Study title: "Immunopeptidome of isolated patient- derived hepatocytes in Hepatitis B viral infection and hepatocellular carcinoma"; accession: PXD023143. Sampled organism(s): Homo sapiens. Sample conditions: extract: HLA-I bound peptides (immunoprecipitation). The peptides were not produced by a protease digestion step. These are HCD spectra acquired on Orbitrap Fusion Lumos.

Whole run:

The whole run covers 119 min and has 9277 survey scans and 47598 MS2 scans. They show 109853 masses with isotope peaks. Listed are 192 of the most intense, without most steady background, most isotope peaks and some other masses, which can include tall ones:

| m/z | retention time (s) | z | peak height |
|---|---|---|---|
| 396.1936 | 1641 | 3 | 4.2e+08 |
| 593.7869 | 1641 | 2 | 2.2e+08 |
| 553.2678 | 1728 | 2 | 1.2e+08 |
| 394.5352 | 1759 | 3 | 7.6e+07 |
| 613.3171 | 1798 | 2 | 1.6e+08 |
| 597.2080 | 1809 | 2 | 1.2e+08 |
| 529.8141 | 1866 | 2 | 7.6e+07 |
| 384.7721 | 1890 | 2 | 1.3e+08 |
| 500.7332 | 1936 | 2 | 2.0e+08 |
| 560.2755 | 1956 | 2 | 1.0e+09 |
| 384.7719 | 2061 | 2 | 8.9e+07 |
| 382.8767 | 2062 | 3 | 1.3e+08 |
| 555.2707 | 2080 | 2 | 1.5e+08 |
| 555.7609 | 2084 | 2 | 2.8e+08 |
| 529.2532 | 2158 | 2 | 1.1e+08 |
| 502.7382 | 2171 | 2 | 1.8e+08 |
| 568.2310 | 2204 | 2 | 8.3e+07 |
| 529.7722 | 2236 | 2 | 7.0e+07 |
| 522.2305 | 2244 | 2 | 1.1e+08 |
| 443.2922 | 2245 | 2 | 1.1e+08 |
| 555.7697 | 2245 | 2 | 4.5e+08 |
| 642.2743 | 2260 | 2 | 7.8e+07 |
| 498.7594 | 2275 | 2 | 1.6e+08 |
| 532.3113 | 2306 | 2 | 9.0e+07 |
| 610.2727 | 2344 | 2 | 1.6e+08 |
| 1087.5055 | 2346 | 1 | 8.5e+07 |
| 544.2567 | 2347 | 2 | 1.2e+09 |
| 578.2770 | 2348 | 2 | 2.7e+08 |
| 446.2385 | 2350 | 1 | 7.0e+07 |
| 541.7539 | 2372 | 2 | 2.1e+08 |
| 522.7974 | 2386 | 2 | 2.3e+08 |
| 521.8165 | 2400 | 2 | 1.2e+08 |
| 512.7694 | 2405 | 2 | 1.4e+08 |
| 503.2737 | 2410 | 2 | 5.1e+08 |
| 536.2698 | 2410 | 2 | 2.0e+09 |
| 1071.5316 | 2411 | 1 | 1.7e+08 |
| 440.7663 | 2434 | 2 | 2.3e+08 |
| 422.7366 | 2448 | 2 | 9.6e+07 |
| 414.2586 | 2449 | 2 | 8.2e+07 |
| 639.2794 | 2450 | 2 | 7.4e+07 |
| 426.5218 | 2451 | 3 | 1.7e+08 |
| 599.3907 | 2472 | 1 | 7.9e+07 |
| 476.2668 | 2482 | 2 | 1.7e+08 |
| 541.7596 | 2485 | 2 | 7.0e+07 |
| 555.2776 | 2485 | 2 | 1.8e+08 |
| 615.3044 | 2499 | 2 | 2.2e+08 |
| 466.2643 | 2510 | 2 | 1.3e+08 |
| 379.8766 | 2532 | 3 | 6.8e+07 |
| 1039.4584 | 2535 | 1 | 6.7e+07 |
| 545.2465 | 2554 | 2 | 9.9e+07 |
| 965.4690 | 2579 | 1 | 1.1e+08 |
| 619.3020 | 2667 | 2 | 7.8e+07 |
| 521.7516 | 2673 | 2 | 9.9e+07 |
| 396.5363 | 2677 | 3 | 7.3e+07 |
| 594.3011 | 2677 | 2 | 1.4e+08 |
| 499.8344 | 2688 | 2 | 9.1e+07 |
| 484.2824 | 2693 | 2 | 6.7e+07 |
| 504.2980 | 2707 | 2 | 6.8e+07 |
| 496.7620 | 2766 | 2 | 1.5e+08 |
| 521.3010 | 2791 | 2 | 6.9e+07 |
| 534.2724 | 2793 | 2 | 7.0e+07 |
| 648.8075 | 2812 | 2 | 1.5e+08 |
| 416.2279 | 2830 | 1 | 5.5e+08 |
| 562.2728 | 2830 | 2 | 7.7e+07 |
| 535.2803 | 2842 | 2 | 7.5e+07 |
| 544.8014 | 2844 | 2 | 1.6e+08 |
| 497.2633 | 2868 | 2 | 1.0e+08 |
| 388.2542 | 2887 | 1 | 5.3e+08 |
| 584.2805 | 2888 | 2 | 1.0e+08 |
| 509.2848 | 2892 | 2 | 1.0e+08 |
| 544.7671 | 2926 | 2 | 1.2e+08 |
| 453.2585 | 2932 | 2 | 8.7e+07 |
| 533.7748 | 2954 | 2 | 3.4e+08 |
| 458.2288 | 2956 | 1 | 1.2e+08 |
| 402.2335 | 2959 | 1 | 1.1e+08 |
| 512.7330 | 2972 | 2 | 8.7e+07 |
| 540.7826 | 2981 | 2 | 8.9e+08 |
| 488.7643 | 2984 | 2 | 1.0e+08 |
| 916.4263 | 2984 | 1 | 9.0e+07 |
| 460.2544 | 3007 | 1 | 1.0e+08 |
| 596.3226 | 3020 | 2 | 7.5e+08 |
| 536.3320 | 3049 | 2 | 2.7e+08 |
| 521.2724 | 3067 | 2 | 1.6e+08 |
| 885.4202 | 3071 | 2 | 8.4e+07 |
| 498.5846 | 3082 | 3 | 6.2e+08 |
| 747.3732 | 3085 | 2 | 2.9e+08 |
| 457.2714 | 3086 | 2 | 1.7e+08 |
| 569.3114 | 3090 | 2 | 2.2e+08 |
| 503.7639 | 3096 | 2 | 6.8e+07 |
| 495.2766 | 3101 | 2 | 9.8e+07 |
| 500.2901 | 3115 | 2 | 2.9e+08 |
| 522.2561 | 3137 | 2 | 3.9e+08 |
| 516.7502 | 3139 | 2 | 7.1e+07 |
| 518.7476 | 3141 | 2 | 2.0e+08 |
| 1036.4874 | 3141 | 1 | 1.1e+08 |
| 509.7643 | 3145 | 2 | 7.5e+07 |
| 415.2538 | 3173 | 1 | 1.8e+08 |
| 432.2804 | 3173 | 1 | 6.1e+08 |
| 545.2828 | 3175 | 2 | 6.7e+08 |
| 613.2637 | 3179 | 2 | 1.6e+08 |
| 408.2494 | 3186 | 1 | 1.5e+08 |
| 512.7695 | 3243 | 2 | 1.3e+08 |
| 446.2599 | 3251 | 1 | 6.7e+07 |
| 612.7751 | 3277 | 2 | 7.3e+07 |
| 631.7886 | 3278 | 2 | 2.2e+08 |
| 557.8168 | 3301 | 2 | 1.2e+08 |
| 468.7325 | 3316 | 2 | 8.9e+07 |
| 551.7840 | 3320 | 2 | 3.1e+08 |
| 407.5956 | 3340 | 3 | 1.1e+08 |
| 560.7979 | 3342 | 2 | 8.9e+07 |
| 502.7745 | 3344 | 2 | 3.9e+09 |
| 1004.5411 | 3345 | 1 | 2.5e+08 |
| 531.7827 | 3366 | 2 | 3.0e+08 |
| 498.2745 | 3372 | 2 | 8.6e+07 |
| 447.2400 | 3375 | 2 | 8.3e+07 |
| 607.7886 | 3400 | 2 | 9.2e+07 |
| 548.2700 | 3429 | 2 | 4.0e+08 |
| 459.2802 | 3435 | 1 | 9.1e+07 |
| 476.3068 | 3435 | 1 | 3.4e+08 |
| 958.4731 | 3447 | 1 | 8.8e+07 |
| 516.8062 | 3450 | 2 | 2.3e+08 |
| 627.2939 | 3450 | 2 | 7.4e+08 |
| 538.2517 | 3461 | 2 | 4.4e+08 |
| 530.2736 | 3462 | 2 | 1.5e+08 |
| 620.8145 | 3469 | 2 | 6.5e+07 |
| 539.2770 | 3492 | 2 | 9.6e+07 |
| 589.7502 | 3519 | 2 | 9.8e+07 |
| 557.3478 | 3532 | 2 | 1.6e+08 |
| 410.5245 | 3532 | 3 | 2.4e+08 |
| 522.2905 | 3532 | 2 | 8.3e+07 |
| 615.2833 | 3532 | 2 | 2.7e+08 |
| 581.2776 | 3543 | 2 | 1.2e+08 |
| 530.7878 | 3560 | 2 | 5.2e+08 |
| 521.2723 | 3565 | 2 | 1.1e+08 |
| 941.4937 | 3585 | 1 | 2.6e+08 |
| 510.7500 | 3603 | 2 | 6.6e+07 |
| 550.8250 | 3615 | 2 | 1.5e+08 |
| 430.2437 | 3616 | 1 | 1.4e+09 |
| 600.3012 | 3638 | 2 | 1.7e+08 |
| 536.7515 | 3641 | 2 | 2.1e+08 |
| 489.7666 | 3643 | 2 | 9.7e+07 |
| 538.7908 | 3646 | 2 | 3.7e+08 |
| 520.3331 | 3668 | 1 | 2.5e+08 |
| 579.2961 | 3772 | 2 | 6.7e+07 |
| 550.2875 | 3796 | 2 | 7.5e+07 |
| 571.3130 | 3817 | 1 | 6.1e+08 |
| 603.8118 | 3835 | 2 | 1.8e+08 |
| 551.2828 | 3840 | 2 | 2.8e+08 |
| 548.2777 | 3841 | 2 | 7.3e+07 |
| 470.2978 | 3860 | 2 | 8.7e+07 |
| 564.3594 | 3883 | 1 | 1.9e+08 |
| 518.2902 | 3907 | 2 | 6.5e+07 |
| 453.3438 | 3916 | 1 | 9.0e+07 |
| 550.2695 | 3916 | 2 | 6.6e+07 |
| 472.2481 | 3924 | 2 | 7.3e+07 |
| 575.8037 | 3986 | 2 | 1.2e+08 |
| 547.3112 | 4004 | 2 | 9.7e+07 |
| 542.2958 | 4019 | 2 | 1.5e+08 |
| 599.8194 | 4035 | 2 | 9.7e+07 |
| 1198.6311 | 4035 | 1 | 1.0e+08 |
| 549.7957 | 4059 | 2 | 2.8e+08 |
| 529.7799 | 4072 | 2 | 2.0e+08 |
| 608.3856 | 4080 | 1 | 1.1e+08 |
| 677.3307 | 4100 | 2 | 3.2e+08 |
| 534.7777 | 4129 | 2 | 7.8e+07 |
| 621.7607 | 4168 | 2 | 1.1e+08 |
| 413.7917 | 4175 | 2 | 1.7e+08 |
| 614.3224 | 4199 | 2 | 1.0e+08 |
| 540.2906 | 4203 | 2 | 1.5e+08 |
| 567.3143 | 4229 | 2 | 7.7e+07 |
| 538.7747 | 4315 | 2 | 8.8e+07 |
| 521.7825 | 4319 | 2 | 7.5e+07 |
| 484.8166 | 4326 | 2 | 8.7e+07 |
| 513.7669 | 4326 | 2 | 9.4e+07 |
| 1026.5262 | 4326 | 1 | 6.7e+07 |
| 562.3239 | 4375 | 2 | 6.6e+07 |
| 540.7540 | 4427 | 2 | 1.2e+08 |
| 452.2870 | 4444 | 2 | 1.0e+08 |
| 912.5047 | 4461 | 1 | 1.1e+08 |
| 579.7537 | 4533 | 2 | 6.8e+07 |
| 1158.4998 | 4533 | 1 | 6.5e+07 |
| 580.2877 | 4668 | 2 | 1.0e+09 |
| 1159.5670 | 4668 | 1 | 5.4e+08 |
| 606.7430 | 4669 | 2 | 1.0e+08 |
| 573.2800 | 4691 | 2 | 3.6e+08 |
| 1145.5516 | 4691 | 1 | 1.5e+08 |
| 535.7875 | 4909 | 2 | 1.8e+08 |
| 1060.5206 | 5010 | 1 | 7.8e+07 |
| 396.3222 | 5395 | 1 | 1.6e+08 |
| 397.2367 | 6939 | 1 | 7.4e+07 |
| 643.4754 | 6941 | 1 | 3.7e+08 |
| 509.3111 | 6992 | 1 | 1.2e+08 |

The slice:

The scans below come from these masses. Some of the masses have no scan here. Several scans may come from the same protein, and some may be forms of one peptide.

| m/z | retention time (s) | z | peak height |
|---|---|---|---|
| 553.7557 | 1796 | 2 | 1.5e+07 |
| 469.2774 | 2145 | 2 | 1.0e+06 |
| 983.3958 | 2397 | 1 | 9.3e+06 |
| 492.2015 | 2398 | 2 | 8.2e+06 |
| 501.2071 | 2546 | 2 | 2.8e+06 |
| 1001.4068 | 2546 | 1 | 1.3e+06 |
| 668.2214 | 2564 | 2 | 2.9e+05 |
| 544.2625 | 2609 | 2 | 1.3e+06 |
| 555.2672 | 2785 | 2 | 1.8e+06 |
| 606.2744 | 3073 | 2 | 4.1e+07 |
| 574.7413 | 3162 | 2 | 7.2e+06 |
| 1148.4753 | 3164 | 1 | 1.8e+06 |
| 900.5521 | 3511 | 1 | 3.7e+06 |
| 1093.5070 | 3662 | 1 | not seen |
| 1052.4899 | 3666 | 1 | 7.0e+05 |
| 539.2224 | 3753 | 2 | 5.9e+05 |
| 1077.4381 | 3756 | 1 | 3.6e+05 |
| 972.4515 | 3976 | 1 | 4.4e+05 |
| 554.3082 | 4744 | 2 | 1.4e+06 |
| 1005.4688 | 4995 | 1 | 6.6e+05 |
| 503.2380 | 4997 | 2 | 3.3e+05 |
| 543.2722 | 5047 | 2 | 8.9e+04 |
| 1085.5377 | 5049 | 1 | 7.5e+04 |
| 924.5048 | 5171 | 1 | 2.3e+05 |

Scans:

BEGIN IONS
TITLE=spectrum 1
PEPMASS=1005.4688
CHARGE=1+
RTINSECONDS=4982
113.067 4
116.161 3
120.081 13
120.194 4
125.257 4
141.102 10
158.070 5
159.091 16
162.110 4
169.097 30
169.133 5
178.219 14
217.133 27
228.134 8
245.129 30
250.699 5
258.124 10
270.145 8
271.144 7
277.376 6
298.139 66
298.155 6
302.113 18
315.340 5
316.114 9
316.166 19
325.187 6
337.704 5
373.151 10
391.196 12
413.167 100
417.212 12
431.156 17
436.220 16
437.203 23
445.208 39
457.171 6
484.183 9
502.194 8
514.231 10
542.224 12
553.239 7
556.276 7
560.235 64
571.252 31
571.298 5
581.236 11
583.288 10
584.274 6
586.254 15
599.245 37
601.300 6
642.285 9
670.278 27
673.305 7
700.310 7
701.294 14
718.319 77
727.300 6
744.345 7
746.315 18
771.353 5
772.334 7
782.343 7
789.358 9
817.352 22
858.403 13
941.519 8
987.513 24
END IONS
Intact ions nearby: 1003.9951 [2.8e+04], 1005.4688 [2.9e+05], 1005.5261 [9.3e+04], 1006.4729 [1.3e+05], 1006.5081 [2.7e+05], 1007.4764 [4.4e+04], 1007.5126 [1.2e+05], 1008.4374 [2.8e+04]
Fragment annotation: y8 = 858.403, b2 = 245.129, b3 = 316.166, b4 = 445.208, b5 = 560.235, b6 = 746.315, b7 = 817.352, b5-H2O = 542.224, a2 = 217.133, a4 = 417.212, a6 = 718.319, a7 = 789.358, internal PAE = 298.139, internal AED = 316.114, internal DWA = 373.151, internal PAED = 413.167, internal EDW = 431.156, internal AEDW = 502.194, internal PAEDW = 599.245, F immonium = 120.081, W immonium = 159.091
Top candidate: FPAEDWAGL [secure]

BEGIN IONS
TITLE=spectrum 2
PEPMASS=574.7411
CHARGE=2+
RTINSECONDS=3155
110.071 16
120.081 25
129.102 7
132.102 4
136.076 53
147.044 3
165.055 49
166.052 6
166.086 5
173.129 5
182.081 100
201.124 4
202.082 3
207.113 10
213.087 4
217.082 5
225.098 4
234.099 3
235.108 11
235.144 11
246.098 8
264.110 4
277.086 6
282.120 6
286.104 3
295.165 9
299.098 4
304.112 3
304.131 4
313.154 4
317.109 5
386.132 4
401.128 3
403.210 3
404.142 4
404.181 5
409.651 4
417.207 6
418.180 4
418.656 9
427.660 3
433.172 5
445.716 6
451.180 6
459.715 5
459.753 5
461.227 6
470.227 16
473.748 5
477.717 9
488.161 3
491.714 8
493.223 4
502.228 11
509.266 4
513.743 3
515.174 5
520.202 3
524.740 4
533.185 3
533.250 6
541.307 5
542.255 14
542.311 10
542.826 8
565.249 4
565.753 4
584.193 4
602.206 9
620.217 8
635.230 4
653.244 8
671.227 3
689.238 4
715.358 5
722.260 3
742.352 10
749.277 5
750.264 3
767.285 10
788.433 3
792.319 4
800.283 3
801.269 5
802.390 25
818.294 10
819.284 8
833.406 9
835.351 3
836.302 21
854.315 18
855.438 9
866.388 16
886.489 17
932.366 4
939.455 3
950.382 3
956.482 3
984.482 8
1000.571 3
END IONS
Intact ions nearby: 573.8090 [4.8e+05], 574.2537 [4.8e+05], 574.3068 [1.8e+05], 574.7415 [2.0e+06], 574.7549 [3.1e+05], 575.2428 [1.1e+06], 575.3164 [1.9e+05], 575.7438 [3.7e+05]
Fragment annotation: y1 = 182.081, y2 = 295.165, b2 = 235.108, b4 = 451.180, b6 = 653.244, b7 = 767.285, b8 = 854.315, b3-H2O = 304.131, b4-H2O = 433.172, b5-H2O = 520.202, b6-H2O = 635.230, b7-H2O = 749.277, b7-NH3 = 750.264, b8-H2O = 836.302, b9-NH3 = 950.382, a2 = 207.113, internal SSE-H2O = 286.104, internal SDN-H2O = 299.098, internal SSE = 304.112, internal SDN = 317.109, internal SDNS = 404.142, F immonium = 120.081, Y immonium = 136.076
Top candidate: FSSESDNSLY [secure]

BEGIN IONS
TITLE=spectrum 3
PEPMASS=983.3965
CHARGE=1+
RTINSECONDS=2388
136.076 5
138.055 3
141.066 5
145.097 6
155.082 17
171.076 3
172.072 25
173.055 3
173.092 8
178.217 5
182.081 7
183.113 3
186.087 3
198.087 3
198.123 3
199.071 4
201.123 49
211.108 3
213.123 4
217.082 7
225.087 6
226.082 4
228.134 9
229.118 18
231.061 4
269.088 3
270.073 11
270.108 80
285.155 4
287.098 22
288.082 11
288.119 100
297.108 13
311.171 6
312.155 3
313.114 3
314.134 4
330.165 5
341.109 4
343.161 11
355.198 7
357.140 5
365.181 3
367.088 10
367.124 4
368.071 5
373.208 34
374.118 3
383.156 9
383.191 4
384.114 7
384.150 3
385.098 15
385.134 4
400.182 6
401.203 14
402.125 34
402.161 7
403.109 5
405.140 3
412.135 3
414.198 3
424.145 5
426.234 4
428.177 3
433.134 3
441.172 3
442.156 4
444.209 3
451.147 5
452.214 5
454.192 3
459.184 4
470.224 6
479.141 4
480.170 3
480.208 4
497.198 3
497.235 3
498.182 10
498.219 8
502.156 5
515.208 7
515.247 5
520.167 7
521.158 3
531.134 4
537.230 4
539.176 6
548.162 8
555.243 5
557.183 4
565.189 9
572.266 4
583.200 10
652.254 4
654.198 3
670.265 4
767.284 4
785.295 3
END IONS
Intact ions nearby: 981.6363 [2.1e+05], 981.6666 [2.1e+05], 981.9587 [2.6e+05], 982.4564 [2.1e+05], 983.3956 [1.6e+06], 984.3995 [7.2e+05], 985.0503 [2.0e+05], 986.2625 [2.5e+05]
Fragment annotation: y1 = 182.081, y2 = 297.108, y3 = 412.135, y5 = 583.200, b2 = 173.092, b3 = 288.119, b4 = 401.203, b5 = 515.247, b6 = 572.266, y4-H2O = 451.147, y5-H2O = 565.189, b4-H2O = 383.191, b5-H2O = 497.235, b5-NH3 = 498.219, b6-NH3 = 555.243, b7-NH3 = 670.265, b8-NH3 = 785.295, a2 = 145.097, a4 = 373.208, internal ING = 285.155, internal NGD = 287.098, internal GDD = 288.082, internal TDI-H2O = 312.155, internal TDI = 330.165, internal DIN = 343.161, internal DING = 400.182, internal NGDD = 402.125, internal TDIN = 444.209, Y immonium = 136.076
Top candidate: ATDINGDDY [secure]

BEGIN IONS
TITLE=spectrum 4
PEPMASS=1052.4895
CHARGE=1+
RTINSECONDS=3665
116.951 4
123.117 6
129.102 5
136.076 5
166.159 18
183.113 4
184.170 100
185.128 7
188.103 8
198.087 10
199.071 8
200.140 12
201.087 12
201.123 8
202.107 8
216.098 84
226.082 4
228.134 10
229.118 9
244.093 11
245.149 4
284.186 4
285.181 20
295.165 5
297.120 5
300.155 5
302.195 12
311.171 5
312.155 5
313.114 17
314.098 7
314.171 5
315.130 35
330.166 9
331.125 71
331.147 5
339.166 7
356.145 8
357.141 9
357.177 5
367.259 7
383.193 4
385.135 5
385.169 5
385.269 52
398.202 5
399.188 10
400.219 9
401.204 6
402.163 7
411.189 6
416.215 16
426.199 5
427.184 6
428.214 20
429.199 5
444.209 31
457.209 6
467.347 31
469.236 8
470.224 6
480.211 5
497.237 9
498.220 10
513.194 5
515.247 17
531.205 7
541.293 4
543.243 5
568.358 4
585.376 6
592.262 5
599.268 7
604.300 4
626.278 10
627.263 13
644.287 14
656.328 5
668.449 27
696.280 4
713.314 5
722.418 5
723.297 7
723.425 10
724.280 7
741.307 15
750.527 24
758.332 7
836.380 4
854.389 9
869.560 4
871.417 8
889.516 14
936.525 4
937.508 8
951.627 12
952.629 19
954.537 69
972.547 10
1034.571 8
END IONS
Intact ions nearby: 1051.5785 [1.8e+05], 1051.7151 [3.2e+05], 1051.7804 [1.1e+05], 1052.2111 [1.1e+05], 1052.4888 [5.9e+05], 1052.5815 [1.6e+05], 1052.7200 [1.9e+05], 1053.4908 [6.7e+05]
Fragment annotation: y2 = 295.165, b2 = 216.098, b3 = 331.125, b4 = 444.209, b5 = 515.247, b6 = 644.287, b7 = 758.332, b8 = 871.417, y5-NH3 = 592.262, b4-H2O = 426.199, b4-NH3 = 427.184, b5-H2O = 497.237, b5-NH3 = 498.220, b6-H2O = 626.278, b6-NH3 = 627.263, b7-NH3 = 741.307, b8-NH3 = 854.389, a2 = 188.103, a4 = 416.215, internal AEN-H2O = 297.120, internal DIA = 300.155, internal TDI-H2O = 312.155, internal IAE = 314.171, internal AEN = 315.130, internal TDI = 330.166, internal ENL-H2O = 339.166, internal ENL = 357.177, internal TDIA = 401.204, internal IAEN = 428.214, internal DIAE = 429.199, Y immonium = 136.076
Top candidate: NTDIAENLY [secure]

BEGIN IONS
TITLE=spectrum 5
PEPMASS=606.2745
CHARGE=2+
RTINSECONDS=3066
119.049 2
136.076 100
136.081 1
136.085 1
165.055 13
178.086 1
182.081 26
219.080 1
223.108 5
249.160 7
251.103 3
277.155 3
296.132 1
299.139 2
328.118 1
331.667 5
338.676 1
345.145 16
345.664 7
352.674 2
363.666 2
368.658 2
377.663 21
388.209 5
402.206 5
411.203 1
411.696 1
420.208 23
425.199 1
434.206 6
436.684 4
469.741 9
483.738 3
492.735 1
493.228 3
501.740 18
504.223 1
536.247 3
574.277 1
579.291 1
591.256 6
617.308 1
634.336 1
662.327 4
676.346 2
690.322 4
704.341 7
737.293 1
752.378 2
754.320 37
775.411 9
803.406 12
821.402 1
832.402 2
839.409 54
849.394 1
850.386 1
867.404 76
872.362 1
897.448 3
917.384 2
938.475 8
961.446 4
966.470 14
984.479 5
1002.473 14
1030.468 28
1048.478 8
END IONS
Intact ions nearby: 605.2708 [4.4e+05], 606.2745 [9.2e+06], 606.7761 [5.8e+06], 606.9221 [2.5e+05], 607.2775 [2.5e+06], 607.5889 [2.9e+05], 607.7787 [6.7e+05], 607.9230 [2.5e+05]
Fragment annotation: y1 = 182.081, y2 = 345.145, y6 = 832.402, y7 = 961.446, y8 = 1048.478, b2 = 251.103, b4 = 536.247, b6 = 754.320, b6^2+ = 377.663, b7 = 867.404, b7^2+ = 434.206, b8 = 1030.468, y7-CH4SO = 897.448, y8-CH4SO = 984.479, b6-CH4SO = 690.322, b6-NH3 = 737.293, b6-H2O^2+ = 368.658, b7-CH4SO = 803.406, b7-H2O = 849.394, b7-H2O^2+ = 425.199, b8-CH4SO = 966.470, a2 = 223.108, a7 = 839.409, a8 = 1002.473, prec-CH4SO^2+ = 574.277, internal AM[+15.9949] = 219.080, internal LY-CO = 249.160, internal LY = 277.155, internal ERAM[+15.9949] = 504.223, Y immonium = 136.076
Top candidate: YSERAM[+15.9949]LYY [secure]

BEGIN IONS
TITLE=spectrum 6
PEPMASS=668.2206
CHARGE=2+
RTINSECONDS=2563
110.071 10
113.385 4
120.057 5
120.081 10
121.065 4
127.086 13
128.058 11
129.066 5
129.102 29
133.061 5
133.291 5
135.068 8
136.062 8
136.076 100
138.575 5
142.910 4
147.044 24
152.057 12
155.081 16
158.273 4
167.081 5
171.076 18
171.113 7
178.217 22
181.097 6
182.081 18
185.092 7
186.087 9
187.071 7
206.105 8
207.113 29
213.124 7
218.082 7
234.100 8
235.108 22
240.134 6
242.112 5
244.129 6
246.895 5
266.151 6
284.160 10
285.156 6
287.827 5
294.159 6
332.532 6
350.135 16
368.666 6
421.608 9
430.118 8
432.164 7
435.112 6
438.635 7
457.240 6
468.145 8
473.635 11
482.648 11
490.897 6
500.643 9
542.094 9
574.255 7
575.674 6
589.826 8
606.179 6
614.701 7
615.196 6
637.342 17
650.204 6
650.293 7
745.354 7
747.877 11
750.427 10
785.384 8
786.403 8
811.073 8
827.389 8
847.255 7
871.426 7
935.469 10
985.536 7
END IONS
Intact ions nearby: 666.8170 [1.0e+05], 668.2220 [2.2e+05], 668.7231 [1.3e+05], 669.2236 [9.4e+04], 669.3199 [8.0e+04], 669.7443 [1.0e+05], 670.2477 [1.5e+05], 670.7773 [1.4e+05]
Fragment annotation: no assignments
Top candidate: not identified

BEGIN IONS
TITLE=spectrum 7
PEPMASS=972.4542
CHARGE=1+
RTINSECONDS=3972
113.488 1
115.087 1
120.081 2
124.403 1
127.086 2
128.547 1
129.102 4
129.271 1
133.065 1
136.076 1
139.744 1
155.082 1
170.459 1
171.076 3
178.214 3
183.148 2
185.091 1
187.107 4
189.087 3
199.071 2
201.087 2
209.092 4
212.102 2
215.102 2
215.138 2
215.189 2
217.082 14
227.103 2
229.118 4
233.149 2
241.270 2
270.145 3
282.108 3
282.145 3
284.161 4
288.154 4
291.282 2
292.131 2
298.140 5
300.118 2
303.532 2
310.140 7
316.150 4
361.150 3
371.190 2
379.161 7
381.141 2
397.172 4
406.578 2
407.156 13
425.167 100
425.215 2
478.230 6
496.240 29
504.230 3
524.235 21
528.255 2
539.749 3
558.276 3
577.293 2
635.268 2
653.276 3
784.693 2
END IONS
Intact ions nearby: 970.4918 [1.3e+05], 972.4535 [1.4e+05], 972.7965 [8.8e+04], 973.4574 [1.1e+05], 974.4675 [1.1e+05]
Fragment annotation: y2 = 233.149, b2 = 209.092, b3 = 310.140, b4 = 425.167, b5 = 524.235, b6 = 653.276, y2-H2O = 215.138, b4-H2O = 407.156, b6-H2O = 635.268, a3 = 282.145, a4 = 397.172, a5 = 496.240, internal ST-H2O = 171.076, internal DV-CO = 187.107, internal ST = 189.087, internal TD-H2O = 199.071, internal DV = 215.102, internal TD = 217.082, internal VE = 229.118, internal TDV-H2O = 298.140, internal TDV = 316.150
Top candidate: [-17.0265]-QPTDVESTL [secure]

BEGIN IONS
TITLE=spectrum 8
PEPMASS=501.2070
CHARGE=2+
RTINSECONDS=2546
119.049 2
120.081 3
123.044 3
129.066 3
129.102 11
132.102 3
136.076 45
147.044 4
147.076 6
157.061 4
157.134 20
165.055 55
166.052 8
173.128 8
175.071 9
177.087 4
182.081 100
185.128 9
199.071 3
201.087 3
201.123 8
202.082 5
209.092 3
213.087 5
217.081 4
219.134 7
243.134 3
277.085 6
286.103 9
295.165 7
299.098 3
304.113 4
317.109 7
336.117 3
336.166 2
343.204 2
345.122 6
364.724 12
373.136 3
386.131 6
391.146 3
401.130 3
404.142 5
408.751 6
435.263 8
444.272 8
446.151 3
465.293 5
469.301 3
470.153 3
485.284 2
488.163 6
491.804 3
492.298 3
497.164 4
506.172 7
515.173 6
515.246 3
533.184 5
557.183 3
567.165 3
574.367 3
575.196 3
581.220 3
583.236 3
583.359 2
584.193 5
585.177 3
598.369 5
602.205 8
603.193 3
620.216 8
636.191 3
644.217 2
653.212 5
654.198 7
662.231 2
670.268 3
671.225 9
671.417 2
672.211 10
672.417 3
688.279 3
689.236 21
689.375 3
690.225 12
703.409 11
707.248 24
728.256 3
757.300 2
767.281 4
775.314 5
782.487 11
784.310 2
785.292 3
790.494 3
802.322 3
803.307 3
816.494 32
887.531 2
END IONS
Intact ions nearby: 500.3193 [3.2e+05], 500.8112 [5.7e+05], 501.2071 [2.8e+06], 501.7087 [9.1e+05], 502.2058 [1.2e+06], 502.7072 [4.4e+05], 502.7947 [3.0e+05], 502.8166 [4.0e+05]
Relative to scan 2, the neutral mass is about 147.07 Da lighter. Recurring here: scan 2's y1 and y2. Shifted by that mass: scan 2's b4 to 304.113 (b3 here), b6 to 506.172 (b5 here), b7 to 620.216 (b6 here), b8 to 707.248 (b7 here).
Fragment annotation: y1 = 182.081, y2 = 295.165, b2 = 175.071, b3 = 304.113, b4 = 391.146, b5 = 506.172, b6 = 620.216, b7 = 707.248, b2-H2O = 157.061, b3-H2O = 286.103, b4-H2O = 373.136, b5-H2O = 488.163, b6-H2O = 602.205, b6-NH3 = 603.193, b7-H2O = 689.236, b7-NH3 = 690.225, b8-H2O = 802.322, b8-NH3 = 803.307, a2 = 147.076, internal SDN-H2O = 299.098, internal SDN = 317.109, internal SDNS = 404.142, internal ESDN = 446.151, Y immonium = 136.076
Top candidate: SSESDNSLY [secure]

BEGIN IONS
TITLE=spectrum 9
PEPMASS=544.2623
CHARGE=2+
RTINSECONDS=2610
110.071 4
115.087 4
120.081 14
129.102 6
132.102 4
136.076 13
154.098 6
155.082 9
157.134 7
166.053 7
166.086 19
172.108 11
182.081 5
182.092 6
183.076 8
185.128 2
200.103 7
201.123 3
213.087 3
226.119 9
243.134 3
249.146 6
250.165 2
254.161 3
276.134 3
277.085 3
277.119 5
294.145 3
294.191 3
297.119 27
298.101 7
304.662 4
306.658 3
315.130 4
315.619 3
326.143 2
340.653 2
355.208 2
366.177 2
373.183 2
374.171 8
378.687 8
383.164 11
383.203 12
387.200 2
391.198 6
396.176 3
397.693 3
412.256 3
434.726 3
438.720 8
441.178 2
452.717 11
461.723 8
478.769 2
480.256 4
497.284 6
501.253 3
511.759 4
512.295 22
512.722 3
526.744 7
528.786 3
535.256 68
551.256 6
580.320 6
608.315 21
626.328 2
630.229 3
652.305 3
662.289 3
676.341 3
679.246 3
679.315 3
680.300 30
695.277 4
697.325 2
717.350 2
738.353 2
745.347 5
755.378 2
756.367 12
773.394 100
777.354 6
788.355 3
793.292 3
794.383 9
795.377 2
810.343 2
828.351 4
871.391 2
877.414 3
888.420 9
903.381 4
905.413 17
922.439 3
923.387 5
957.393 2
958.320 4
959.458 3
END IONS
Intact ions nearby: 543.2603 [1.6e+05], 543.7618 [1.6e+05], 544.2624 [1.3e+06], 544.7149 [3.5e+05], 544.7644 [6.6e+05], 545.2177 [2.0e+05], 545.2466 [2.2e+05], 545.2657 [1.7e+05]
Fragment annotation: y1 = 166.086, y2 = 294.145, y3 = 391.198, y5 = 676.341, y6 = 773.394, y6^2+ = 387.200, y7 = 888.420, y8 = 959.458, b2 = 200.103, b3 = 315.130, b6 = 697.325, b7 = 794.383, b7^2+ = 397.693, b8 = 922.439, b8^2+ = 461.723, y2-NH3 = 277.119, y3-NH3 = 374.171, y6-H2O = 755.378, y6-NH3 = 756.367, y6-NH3^2+ = 378.687, y7-NH3 = 871.391, b2-H2O = 182.092, b2-NH3 = 183.076, b3-H2O = 297.119, b3-NH3 = 298.101, b5-NH3 = 551.256, b5-NH3^2+ = 276.134, b6-H2O = 679.315, b6-NH3 = 680.300, b6-NH3^2+ = 340.653, b7-NH3 = 777.354, b8-NH3 = 905.413, b8-H2O^2+ = 452.717, a2 = 172.108, prec-H2O^2+ = 535.256, internal DP = 213.087, internal PQ = 226.119, internal PR = 254.161, internal PRE = 383.203, internal PREP = 480.256, internal PREPQ = 608.315, F immonium = 120.081
Top candidate: QADPREPQF [secure]

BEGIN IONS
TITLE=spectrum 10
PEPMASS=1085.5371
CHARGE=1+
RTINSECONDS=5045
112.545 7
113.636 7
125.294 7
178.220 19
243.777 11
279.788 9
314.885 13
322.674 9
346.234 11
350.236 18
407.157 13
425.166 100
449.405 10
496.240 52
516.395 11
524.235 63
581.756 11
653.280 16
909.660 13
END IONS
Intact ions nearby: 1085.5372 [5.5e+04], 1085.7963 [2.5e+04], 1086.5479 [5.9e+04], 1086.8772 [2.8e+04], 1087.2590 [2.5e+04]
Compared with scan 7, the neutral mass is about 113.08 Da heavier. The peaks in common include that scan's b4, b5 and b6. Moved by the same mass: that scan's y2 to 346.234 (y3 here).
Fragment annotation: y3 = 346.234, b4 = 425.166, b5 = 524.235, b6 = 653.280, a5 = 496.240
Top candidate: [-17.0265]-QPTDVESTLL [probable]

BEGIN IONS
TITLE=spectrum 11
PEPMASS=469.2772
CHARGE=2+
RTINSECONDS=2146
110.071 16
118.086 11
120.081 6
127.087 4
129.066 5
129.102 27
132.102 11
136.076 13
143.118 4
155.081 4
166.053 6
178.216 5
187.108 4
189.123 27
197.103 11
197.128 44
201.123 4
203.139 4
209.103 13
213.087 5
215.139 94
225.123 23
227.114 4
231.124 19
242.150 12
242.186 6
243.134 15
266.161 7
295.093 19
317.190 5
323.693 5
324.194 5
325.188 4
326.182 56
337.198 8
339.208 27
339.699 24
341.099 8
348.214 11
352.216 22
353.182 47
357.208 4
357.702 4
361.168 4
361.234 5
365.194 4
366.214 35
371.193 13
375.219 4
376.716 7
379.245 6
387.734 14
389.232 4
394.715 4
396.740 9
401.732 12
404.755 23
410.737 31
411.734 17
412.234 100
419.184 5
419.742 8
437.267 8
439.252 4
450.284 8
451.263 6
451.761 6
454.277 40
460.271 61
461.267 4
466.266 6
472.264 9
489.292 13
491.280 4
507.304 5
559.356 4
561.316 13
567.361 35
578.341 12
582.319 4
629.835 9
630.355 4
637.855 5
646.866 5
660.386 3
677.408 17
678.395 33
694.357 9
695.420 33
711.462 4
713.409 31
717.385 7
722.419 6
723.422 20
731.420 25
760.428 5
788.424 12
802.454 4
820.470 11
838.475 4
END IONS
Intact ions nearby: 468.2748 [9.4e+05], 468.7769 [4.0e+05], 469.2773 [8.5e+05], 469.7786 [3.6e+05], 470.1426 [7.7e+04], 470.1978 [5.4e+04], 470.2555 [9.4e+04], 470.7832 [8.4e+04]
Fragment annotation: y1 = 118.086, y2 = 189.123, y3 = 326.182, y4 = 454.277, y5 = 567.361, y6 = 695.420, y6^2+ = 348.214, y7^2+ = 404.755, b2 = 243.134, b3 = 371.193, b6^2+ = 375.219, b7 = 820.470, b7^2+ = 410.737, y6-NH3 = 678.395, y6-NH3^2+ = 339.699, b2-H2O = 225.123, b3-H2O = 353.182, b4-H2O = 466.266, b6-H2O = 731.420, b6-H2O^2+ = 366.214, b7-H2O = 802.454, b7-H2O^2+ = 401.732, a2 = 215.139, prec-H2O^2+ = 460.271, internal HA = 209.103, internal LQ = 242.150, internal IK = 242.186, internal KH = 266.161, internal KHA = 337.198, internal IKH = 379.245, internal IKHA = 450.284, internal QIKH = 507.304, H immonium = 110.071
Top candidate: ELQIKHAV [probable]

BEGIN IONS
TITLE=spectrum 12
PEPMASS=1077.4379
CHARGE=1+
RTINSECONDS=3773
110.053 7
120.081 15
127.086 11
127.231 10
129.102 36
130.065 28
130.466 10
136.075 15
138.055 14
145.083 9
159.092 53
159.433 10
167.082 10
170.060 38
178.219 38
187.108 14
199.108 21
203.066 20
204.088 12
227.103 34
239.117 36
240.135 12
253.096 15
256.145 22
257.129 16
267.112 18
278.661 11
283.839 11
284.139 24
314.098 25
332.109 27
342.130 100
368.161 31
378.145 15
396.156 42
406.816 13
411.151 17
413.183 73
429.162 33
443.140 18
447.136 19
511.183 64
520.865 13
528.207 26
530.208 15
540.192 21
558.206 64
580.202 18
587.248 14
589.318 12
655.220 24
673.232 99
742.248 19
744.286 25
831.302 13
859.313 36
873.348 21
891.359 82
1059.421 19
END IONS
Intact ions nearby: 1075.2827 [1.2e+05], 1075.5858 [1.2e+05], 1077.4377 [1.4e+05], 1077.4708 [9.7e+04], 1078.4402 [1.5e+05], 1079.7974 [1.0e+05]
Fragment annotation: y8 = 891.359, b2 = 284.139, b3 = 413.183, b4 = 528.207, b6 = 744.286, b7 = 859.313, y8-H2O = 873.348, a2 = 256.145, prec-H2O = 1059.421, internal EDS-H2O = 314.098, internal EDS = 332.109, internal PED = 342.130, internal PEDS = 429.162, internal DSED = 447.136, internal PEDSE = 558.206, internal PEDSED = 673.232, W immonium = 159.092
Top candidate: WPEDSEDSL [secure]

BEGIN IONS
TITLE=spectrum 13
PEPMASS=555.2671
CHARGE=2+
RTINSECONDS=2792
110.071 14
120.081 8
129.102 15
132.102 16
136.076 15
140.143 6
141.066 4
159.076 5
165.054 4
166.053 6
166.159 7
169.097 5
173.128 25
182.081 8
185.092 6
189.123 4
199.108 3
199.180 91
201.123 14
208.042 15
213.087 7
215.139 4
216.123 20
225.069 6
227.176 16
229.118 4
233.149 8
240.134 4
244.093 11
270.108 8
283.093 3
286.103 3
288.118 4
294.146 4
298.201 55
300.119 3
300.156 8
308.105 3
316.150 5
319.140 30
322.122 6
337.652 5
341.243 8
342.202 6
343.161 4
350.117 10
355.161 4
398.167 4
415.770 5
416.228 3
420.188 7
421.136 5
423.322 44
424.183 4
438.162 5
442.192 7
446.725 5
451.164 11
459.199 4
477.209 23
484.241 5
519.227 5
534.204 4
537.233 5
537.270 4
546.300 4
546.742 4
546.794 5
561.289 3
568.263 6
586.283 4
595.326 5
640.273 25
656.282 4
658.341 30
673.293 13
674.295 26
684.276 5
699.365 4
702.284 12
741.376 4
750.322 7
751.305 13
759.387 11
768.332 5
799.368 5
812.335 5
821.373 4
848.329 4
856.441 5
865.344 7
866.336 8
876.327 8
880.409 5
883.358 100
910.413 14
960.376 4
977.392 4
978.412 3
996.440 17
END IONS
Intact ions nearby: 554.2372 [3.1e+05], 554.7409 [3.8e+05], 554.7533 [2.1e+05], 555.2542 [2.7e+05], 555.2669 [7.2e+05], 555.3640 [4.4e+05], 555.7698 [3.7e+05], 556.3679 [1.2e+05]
Fragment annotation: y1 = 182.081, y2 = 319.140, y3 = 420.188, y4 = 477.209, y5 = 640.273, y6 = 768.332, y7 = 883.358, y8 = 996.440, b2 = 227.176, b3 = 342.202, y4-H2O = 459.199, y6-H2O = 750.322, y6-NH3 = 751.305, y7-H2O = 865.344, y7-NH3 = 866.336, a2 = 199.180, H immonium = 110.071, Y immonium = 136.076
Top candidate: LIDQYGTHY [secure]

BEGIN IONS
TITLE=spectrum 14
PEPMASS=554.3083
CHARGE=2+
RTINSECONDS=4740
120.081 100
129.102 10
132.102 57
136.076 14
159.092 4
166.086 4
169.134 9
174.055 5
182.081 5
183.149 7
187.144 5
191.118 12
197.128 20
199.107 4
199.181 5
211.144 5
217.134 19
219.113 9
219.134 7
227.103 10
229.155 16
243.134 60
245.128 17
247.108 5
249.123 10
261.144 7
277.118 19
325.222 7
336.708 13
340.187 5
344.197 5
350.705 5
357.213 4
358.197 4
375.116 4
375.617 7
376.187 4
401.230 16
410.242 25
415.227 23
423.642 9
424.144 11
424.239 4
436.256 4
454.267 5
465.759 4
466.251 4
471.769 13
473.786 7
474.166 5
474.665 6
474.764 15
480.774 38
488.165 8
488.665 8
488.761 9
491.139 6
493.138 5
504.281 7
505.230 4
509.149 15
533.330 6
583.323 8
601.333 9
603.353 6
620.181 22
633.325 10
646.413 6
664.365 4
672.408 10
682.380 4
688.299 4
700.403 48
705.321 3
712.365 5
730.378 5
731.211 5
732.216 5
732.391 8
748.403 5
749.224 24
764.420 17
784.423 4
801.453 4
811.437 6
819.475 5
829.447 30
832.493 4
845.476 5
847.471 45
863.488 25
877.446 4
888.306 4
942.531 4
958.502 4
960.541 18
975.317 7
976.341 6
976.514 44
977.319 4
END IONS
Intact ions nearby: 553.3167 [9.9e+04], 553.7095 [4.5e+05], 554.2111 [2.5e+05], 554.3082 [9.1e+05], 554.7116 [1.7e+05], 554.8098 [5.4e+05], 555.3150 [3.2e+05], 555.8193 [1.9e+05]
Fragment annotation: y1 = 132.102, y2 = 261.144, y6 = 764.420, y7 = 863.488, y8 = 960.541, y8^2+ = 480.774, b2 = 245.128, b3 = 344.197, b5 = 601.333, b6 = 700.403, b6^2+ = 350.705, b7 = 847.471, b7^2+ = 424.239, b8 = 976.514, b8^2+ = 488.761, y2-H2O = 243.134, y7-H2O = 845.476, y8-H2O = 942.531, y8-H2O^2+ = 471.769, b5-H2O = 583.323, b8-H2O = 958.502, a2 = 217.134, a6 = 672.408, a7 = 819.475, internal PV-CO = 169.134, internal PV = 197.128, internal FE-CO = 249.123, internal FE = 277.118, internal PVK = 325.222, internal VKE = 357.213, internal EVF = 376.187, internal PVKE = 454.267, internal KEVF = 504.281, internal EVFE = 505.230, F immonium = 120.081
Top candidate: FPVKEVFEL [secure]

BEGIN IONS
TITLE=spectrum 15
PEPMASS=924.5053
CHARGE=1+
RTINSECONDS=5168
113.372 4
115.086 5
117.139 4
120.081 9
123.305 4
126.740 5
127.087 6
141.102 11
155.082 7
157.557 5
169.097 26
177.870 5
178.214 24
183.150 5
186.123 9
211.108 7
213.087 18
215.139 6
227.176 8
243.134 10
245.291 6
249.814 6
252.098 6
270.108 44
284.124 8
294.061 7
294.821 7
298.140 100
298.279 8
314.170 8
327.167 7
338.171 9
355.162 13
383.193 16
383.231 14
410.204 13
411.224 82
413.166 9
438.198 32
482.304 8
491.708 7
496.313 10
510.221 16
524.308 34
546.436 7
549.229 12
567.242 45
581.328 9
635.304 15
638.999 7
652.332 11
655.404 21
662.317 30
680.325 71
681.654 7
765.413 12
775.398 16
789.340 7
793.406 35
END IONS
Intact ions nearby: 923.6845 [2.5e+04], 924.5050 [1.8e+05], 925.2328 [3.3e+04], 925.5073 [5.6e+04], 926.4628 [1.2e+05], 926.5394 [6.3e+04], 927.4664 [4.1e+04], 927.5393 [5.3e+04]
Fragment annotation: y6 = 655.404, b2 = 155.082, b3 = 270.108, b5 = 438.198, b6 = 567.242, b7 = 680.325, b8 = 793.406, y2-H2O = 227.176, b6-H2O = 549.229, b7-H2O = 662.317, b8-H2O = 775.398, a2 = 127.087, a5 = 410.204, a7 = 652.332, a8 = 765.413, internal DPA = 284.124, internal PAE = 298.140, internal AEL = 314.170, internal PAEL = 411.224, internal DPAE = 413.166, internal PDPAE = 510.221, internal PAELL = 524.308
Top candidate: GPDPAELLL [secure]

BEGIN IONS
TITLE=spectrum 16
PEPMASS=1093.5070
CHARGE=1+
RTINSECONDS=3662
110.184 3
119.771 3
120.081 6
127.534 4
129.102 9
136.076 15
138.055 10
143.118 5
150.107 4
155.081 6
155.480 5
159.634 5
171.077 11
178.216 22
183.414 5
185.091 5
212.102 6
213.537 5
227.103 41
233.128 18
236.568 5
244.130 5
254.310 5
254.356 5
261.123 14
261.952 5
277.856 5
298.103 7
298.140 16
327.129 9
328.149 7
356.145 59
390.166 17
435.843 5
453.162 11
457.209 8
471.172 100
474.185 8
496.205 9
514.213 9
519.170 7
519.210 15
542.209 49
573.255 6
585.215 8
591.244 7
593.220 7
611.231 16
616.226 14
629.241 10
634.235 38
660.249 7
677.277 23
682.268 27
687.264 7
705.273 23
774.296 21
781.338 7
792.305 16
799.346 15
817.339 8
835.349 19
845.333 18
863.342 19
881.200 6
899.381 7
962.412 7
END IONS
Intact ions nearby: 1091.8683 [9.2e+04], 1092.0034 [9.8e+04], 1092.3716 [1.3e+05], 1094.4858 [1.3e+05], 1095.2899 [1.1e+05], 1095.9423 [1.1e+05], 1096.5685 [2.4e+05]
Fragment annotation: b2 = 261.123, b3 = 390.166, b4 = 519.210, b5 = 634.235, b6 = 705.273, b7 = 792.305, b8 = 863.342, b9 = 962.412, b5-H2O = 616.226, b6-H2O = 687.264, b7-H2O = 774.296, b8-H2O = 845.333, a2 = 233.128, a6 = 677.277, a8 = 835.349, internal PEE = 356.145, internal PEED = 471.172, internal PEEDA = 542.209, internal PEEDAS = 629.241, Y immonium = 136.076
Top candidate: YPEEDASAVL [secure]

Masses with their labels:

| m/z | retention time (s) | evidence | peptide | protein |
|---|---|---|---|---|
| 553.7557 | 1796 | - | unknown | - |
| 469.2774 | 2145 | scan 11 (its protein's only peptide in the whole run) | ELQIKHAV | PPP1R9B (or a close relative) (rests on one peptide) |
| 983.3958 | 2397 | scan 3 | ATDINGDDY | ITGAV |
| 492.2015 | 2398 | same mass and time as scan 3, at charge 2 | ATDINGDDY | ITGAV |
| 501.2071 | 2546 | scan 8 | SSESDNSLY | ABCG8 |
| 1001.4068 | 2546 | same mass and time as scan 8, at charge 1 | SSESDNSLY | ABCG8 |
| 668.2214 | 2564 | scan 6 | unknown | - |
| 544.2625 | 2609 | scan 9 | QADPREPQF | DENND5A |
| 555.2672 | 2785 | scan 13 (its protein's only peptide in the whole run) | LIDQYGTHY | C7 (rests on one peptide) |
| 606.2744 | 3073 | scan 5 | YSERAM[+15.9949]LYY | ABCG8 |
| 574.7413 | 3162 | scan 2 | FSSESDNSLY | ABCG8 |
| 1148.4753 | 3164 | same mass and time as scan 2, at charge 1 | FSSESDNSLY | ABCG8 |
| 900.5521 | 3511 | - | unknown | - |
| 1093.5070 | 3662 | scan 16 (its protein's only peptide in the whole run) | YPEEDASAVL | KATNIP (rests on one peptide) |
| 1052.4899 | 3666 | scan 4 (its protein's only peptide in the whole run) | NTDIAENLY | C1GALT1 (rests on one peptide) |
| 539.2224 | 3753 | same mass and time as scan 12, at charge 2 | WPEDSEDSL | RRAD |
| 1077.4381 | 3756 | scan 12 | WPEDSEDSL | RRAD |
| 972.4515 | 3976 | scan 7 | [-17.0265]-QPTDVESTL | SPECC1L |
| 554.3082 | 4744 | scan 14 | FPVKEVFEL | DENND5A |
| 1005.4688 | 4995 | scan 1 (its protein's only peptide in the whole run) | FPAEDWAGL | SEM1 (rests on one peptide) |
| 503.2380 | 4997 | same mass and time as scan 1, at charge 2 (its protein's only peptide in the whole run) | FPAEDWAGL | SEM1 (rests on one peptide) |
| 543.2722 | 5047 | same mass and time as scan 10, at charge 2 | [-17.0265]-QPTDVESTLL | SPECC1L |
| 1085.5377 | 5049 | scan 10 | [-17.0265]-QPTDVESTLL | SPECC1L |
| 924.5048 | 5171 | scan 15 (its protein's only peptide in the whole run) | GPDPAELLL | POM121 (or a close relative) (rests on one peptide) |

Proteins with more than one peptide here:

- Scans 2, 5 and 8: 3 peptides of ATP-binding cassette sub-family G member 8 (ABCG8, Q9H221). These scans cover residues 28-37 and 472-480 of its 673 residues.
- Scans 7 and 10: 2 peptides of Cytospin-A (SPECC1L, Q69YQ0). These scans cover residues 235-244 of its 1117 residues.
- Scans 9 and 14: 2 peptides of DENN domain-containing protein 5A (DENND5A, Q6IQ26). These scans cover residues 109-117 and 284-292 of its 1287 residues.